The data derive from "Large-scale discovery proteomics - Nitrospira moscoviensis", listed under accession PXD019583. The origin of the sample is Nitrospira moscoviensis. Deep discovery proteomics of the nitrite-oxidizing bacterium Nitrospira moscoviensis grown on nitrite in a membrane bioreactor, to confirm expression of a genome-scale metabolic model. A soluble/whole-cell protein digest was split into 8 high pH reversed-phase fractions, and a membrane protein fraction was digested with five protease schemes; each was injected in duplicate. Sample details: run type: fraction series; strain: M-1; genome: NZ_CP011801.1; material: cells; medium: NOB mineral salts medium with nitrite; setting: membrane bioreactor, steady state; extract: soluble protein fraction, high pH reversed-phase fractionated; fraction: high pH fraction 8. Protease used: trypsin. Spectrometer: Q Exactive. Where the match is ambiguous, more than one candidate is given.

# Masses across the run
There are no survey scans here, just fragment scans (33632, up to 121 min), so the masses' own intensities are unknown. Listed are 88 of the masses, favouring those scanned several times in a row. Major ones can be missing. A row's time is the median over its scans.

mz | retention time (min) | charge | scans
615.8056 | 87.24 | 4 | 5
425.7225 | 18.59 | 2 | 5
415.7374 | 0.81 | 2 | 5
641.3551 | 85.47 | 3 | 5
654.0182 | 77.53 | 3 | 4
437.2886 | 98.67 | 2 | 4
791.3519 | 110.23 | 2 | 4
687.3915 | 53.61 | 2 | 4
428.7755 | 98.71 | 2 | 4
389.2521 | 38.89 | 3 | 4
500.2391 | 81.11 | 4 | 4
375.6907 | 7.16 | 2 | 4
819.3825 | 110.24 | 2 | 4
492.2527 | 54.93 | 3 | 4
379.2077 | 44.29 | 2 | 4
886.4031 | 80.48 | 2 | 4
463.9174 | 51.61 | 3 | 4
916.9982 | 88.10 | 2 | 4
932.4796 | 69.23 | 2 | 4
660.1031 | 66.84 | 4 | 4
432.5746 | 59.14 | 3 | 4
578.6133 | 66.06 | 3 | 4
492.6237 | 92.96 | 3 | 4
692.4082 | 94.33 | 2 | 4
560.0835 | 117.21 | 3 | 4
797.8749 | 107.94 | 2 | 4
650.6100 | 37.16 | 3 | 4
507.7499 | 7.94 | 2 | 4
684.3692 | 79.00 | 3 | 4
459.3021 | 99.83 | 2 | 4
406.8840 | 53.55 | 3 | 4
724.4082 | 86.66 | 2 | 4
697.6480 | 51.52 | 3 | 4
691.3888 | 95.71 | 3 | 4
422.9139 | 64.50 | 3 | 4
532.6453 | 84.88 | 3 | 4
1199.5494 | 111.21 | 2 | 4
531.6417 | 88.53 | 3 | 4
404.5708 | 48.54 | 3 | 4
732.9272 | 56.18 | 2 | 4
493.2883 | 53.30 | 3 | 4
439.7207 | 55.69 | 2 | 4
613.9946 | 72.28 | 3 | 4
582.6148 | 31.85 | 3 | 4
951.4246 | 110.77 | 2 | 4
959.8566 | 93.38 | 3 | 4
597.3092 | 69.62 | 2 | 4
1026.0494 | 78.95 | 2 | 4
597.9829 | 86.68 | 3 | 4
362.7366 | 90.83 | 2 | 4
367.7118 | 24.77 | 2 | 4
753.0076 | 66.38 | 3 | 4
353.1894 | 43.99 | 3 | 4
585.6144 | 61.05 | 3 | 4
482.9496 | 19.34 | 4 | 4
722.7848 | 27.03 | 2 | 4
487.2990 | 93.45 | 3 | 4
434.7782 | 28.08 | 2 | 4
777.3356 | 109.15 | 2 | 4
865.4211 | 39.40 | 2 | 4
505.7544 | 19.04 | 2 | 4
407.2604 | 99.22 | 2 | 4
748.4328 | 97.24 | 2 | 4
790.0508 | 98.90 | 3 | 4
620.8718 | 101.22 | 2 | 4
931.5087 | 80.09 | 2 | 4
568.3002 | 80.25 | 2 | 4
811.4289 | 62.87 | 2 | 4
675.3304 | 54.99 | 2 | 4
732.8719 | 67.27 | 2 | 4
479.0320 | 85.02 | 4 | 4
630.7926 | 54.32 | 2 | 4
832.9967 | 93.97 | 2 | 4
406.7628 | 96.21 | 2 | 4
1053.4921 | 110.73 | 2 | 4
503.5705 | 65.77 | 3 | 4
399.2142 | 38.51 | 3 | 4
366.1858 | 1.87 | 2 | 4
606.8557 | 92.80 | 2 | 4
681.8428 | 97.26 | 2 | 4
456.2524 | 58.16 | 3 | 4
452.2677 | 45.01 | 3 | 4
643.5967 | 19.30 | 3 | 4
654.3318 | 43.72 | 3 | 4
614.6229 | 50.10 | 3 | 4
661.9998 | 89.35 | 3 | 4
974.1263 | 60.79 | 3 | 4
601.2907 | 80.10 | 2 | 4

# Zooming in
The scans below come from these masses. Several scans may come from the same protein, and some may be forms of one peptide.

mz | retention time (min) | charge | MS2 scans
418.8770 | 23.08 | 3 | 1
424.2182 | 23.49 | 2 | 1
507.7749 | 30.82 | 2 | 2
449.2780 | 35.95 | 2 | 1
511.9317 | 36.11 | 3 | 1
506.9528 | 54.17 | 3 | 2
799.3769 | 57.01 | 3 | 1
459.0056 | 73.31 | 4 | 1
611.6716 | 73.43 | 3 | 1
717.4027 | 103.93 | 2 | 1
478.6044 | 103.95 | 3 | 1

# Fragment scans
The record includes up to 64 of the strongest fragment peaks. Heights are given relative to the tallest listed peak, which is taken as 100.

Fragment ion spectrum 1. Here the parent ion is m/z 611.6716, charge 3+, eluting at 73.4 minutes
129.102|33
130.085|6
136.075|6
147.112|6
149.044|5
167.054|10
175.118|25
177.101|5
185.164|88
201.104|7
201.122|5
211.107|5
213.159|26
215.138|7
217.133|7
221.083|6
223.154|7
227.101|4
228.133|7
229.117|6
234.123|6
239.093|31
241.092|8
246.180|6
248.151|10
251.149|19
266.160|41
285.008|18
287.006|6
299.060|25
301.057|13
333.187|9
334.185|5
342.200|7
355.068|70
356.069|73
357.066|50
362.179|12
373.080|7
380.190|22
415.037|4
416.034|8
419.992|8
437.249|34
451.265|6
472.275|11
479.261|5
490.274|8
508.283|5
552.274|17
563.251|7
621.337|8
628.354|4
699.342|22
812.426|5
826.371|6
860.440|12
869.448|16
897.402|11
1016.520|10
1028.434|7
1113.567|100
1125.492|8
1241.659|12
Top candidate: LVELHKPFGLFDYVR - 99%
Peak annotations: 175.118 is y1 | 437.249 is y3 | 552.274 is y4 | 699.342 is y5 | 812.426 is y6 | 869.448 is y7 | 1016.520 is y8 | 1113.567 is y9 | 1241.659 is y10 | 621.337 is y10(2+) | 213.159 is b2 | 342.200 is b3 | 185.164 is a2 | 362.179 is int. ELH-H2O | 380.190 is int. ELH | 479.261 is int. VELH | 508.283 is int. ELHK | 136.075 is imm(Y)

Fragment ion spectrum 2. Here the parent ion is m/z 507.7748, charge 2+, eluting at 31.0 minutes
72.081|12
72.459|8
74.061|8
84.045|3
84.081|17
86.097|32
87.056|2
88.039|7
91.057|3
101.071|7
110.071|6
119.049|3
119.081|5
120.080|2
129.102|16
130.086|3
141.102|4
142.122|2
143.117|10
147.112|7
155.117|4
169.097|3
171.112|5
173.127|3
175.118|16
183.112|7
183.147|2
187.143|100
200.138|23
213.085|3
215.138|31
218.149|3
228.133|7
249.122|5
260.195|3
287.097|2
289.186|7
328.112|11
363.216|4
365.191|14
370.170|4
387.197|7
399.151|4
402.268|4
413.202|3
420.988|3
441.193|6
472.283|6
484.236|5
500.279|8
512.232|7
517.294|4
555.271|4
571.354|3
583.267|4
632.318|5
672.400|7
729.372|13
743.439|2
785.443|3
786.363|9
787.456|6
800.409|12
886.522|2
Top candidate: TIAPDDLAAK - 99%
Peak annotations: 147.112 is y1 | 218.149 is y2 | 289.186 is y3 | 402.268 is y4 | 517.294 is y5 | 632.318 is y6 | 729.372 is y7 | 365.191 is y7(2+) | 800.409 is y8 | 215.138 is b2 | 129.102 is y1-H2O | 130.086 is y1-NH3 | 200.138 is y2-H2O | 74.061 is a1 | 187.143 is a2 | 141.102 is int. AP-CO | 169.097 is int. AP | 213.085 is int. PD | 328.112 is int. PDD | 399.151 is int. APDD | 441.193 is int. PDDL | 512.232 is int. PDDLA | 583.267 is int. PDDLAA | 84.081 is imm(K-NH3) | 86.097 is imm(L/I) | 88.039 is imm(D)

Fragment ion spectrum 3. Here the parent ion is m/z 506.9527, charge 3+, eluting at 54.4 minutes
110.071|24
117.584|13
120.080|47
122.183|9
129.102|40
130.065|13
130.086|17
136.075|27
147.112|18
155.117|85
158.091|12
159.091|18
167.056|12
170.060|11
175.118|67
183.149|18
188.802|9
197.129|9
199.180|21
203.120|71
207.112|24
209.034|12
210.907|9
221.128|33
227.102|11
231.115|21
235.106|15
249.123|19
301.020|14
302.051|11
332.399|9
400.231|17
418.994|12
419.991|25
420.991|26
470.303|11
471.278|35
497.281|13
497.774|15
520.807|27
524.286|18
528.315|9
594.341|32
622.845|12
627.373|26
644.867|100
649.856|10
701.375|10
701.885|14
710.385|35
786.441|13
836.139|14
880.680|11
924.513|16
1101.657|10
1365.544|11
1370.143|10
Top candidate: VMTFVGTRPEIIR - 99%
Peak annotations: 175.118 is y1 | 627.373 is y5 | 471.278 is y8(2+) | 520.807 is y9(2+) | 594.341 is y10(2+) | 644.867 is y11(2+) | 710.385 is y12(2+) | 231.115 is b2 | 158.091 is y1-NH3 | 924.513 is y8-NH3 | 701.375 is y12-H2O(2+) | 701.885 is y12-NH3(2+) | 203.120 is a2 | 221.128 is int. TF-CO | 227.102 is int. PE | 249.123 is int. TF | 120.080 is imm(F)

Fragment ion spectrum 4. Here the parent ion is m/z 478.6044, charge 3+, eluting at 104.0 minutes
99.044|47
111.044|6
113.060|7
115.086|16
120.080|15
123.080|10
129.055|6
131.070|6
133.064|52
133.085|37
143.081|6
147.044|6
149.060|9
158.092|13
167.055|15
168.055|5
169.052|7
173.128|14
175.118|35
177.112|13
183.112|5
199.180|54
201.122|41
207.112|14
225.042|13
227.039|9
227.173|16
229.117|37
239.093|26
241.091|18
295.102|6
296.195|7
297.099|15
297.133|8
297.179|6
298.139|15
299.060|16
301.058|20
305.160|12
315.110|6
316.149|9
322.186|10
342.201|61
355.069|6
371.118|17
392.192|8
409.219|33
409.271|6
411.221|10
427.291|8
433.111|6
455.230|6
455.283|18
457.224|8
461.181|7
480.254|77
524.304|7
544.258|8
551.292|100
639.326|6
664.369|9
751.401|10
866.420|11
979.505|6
Top candidate: LIDLLDSLAASFR - 99%
Peak annotations: 175.118 is y1 | 322.186 is y2 | 409.219 is y3 | 480.254 is y4 | 551.292 is y5 | 664.369 is y6 | 751.401 is y7 | 866.420 is y8 | 979.505 is y9 | 227.173 is b2 | 342.201 is b3 | 455.283 is b4 | 158.092 is y1-NH3 | 305.160 is y2-NH3 | 392.192 is y3-NH3 | 199.180 is a2 | 427.291 is a4 | 115.086 is int. AA-CO | 143.081 is int. AA | 173.128 is int. SL-CO | 183.112 is int. SL-H2O | 201.122 is int. SL | 229.117 is int. ID | 298.139 is int. LDS-H2O | 316.149 is int. LDS | 457.224 is int. DLLD | 120.080 is imm(F)

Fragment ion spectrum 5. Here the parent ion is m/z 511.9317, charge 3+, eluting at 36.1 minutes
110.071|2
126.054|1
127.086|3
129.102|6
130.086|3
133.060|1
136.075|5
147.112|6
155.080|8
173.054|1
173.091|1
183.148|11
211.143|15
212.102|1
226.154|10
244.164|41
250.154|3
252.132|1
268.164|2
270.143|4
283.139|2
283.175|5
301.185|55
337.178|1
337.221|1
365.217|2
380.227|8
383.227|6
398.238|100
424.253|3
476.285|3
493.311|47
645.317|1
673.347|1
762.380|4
Top candidate: IVRDYDVPNVSEK - 90%
Peak annotations: 147.112 is y1 | 673.347 is y6 | 337.178 is y6(2+) | 762.380 is b6 | 129.102 is y1-H2O | 130.086 is y1-NH3 | 173.091 is y3-H2O(2+) | 136.075 is imm(Y)

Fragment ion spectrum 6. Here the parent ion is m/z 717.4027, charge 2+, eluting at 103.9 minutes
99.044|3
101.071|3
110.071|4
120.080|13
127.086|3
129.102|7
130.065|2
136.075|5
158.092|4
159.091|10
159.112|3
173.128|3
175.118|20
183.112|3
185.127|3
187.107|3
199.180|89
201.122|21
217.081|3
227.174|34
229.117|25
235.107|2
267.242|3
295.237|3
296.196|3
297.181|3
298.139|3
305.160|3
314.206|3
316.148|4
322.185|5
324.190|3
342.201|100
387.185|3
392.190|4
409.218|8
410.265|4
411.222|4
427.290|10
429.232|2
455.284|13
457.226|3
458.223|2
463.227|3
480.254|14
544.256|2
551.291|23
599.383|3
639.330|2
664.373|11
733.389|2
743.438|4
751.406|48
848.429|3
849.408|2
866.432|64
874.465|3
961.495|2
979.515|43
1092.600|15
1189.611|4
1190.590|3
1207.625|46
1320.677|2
Same neutral mass as scan 4, in a different charge state and at about the same time. Recurring here: that scan's y2, y3, y4, y5, y6, y7, y8 and y9.
Top candidate: LIDLLDSLAASFR - 99%
Peak annotations: 175.118 is y1 | 322.185 is y2 | 409.218 is y3 | 480.254 is y4 | 551.291 is y5 | 664.373 is y6 | 751.406 is y7 | 866.432 is y8 | 979.515 is y9 | 1092.600 is y10 | 1207.625 is y11 | 227.174 is b2 | 342.201 is b3 | 455.284 is b4 | 158.092 is y1-NH3 | 305.160 is y2-NH3 | 392.190 is y3-NH3 | 463.227 is y4-NH3 | 733.389 is y7-H2O | 848.429 is y8-H2O | 849.408 is y8-NH3 | 1189.611 is y11-H2O | 1190.590 is y11-NH3 | 324.190 is b3-H2O | 199.180 is a2 | 314.206 is a3 | 427.290 is a4 | 173.128 is int. SL-CO | 183.112 is int. SL-H2O | 185.127 is int. LA | 201.122 is int. SL | 229.117 is int. ID | 235.107 is int. SF | 298.139 is int. LDS-H2O | 316.148 is int. LDS | 387.185 is int. DSLA | 429.232 is int. LLDS | 457.226 is int. DLLD | 120.080 is imm(F)

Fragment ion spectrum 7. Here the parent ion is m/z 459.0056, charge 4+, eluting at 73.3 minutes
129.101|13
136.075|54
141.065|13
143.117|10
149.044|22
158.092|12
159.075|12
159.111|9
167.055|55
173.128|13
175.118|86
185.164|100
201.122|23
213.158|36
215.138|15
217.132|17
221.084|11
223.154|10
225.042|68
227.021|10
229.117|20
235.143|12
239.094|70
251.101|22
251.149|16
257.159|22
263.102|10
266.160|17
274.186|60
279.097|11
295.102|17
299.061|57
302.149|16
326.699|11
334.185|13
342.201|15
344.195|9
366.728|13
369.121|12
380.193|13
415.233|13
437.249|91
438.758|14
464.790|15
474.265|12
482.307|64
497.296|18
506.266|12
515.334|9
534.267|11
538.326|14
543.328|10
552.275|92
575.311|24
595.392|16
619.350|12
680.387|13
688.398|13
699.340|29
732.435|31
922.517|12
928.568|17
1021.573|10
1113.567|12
The same neutral mass as scan 1, at another charge and at about the same time. Shared peaks include scan 1's b2, b3, y1, y3, y4, y5 and y9.
Top candidate: LVELHKPFGLFDYVR - 99%
Peak annotations: 175.118 is y1 | 274.186 is y2 | 437.249 is y3 | 552.275 is y4 | 699.340 is y5 | 1113.567 is y9 | 213.158 is b2 | 342.201 is b3 | 1021.573 is b9 | 158.092 is y1-NH3 | 257.159 is y2-NH3 | 534.267 is y4-H2O | 474.265 is b8-NH3(2+) | 185.164 is a2 | 201.122 is int. VE-CO | 223.154 is int. LH-CO | 229.117 is int. VE | 251.101 is int. DY-CO | 251.149 is int. LH | 263.102 is int. FD | 266.160 is int. HK | 279.097 is int. DY | 302.149 is int. PFG | 380.193 is int. ELH | 415.233 is int. PFGL | 136.075 is imm(Y)

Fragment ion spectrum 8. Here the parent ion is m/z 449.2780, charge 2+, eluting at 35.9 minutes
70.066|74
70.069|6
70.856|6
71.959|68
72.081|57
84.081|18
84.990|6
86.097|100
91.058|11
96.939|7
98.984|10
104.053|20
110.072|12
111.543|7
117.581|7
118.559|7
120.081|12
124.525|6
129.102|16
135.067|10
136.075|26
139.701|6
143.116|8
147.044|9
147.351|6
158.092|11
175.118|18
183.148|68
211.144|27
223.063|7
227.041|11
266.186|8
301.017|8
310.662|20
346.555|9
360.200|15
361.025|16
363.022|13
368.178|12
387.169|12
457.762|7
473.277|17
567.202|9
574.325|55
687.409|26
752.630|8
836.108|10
Top candidate: IPITIAGGR - 99%
Peak annotations: 175.118 is y1 | 360.200 is y4 | 473.277 is y5 | 574.325 is y6 | 687.409 is y7 | 211.144 is b2 | 158.092 is y1-NH3 | 183.148 is a2 | 70.066 is imm(P) | 86.097 is imm(L/I)

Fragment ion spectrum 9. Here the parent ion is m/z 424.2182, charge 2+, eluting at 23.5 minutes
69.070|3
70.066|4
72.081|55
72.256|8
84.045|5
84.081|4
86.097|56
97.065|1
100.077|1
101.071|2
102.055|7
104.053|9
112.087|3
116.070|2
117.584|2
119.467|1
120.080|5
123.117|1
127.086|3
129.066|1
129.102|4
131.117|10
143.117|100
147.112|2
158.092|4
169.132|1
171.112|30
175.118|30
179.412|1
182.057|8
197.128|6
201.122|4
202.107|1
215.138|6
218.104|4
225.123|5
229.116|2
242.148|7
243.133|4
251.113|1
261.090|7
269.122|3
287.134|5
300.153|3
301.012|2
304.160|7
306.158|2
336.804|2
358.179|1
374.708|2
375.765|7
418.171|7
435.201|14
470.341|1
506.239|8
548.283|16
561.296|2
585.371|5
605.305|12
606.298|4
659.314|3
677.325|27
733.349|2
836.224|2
Top candidate: AVEIMER - 99%
Peak annotations: 175.118 is y1 | 304.160 is y2 | 435.201 is y3 | 548.283 is y4 | 677.325 is y5 | 171.112 is b2 | 300.153 is b3 | 158.092 is y1-NH3 | 287.134 is y2-NH3 | 418.171 is y3-NH3 | 659.314 is y5-H2O | 143.117 is a2 | 201.122 is int. VE-CO | 215.138 is int. EI-CO | 225.123 is int. EI-H2O | 229.116 is int. VE | 243.133 is int. EI | 261.090 is int. ME | 72.081 is imm(V) | 84.045 is imm(E-H2O) | 86.097 is imm(L/I) | 102.055 is imm(E) | 104.053 is imm(M) | 112.087 is imm(R-NH3)

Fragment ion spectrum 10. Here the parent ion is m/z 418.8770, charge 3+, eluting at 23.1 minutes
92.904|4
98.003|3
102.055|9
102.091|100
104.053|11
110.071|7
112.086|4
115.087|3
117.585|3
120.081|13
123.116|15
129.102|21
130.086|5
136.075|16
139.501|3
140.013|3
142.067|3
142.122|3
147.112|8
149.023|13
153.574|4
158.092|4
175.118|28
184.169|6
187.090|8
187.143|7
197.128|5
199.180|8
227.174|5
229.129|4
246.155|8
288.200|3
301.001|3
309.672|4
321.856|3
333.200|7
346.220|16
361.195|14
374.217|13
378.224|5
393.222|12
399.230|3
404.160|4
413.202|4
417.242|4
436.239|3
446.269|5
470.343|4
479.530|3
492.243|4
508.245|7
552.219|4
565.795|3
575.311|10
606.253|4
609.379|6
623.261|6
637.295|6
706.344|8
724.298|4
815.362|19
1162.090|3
Top candidate: RGFKEEDFAR - 99%
Peak annotations: 175.118 is y1 | 246.155 is y2 | 393.222 is y3 | 508.245 is y4 | 637.295 is y5 | 361.195 is b3 | 309.672 is b5(2+) | 158.092 is y1-NH3 | 229.129 is y2-NH3 | 333.200 is a3 | 413.202 is precursor-NH3(3+) | 102.055 is imm(E) | 112.086 is imm(R-NH3) | 120.081 is imm(F)

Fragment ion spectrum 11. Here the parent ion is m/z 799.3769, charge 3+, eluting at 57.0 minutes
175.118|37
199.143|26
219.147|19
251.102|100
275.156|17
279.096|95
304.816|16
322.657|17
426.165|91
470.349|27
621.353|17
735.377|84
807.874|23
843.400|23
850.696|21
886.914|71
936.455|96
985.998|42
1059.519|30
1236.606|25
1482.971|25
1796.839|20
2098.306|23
Top candidate: DYFVVSAHREENVDSPTQFR - 90%
Peak annotations: 175.118 is y1 | 735.377 is y6 | 807.874 is y13(2+) | 843.400 is y14(2+) | 886.914 is y15(2+) | 936.455 is y16(2+) | 1059.519 is y18(2+) | 279.096 is b2 | 426.165 is b3 | 251.102 is a2 | 199.143 is int. VV

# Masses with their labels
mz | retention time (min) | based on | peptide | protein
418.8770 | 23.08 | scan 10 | RGFKEEDFAR | kdsD
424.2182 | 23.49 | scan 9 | AVEIMER | kdsD
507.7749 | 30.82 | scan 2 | TIAPDDLAAK | kdsD
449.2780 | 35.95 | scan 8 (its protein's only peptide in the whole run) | IPITIAGGR | DUF2914 domain-containing protein (A0A0K2G8U8) (rests on one peptide)
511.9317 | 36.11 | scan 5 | IVRDYDVPNVSEK | UDP-N-acetylglucosamine 2-epimerase (A0A0K2GG94)
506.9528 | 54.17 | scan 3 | VMTFVGTRPEIIR | UDP-N-acetylglucosamine 2-epimerase (A0A0K2GG94)
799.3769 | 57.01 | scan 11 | DYFVVSAHREENVDSPTQFR | UDP-N-acetylglucosamine 2-epimerase (A0A0K2GG94)
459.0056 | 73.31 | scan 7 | LVELHKPFGLFDYVR | UDP-N-acetylglucosamine 2-epimerase (A0A0K2GG94)
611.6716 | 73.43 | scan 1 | LVELHKPFGLFDYVR | UDP-N-acetylglucosamine 2-epimerase (A0A0K2GG94)
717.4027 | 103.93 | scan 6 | LIDLLDSLAASFR | UDP-N-acetylglucosamine 2-epimerase (A0A0K2GG94)
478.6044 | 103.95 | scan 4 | LIDLLDSLAASFR | UDP-N-acetylglucosamine 2-epimerase (A0A0K2GG94)

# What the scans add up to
- Scans 1, 3, 4, 5, 6, 7 and 11: 5 peptides of UDP-N-acetylglucosamine 2-epimerase (NITMOv2_3487, A0A0K2GG94). These scans cover residues 7-19, 199-218, 220-232, 257-271 and 345-357 of its 376 residues.
- Scans 2, 9 and 10: 3 peptides of D-arabinose 5-phosphate isomerase (kdsD, A0A0K2GFH1). These scans cover residues 195-204 and 296-312 of its 342 residues.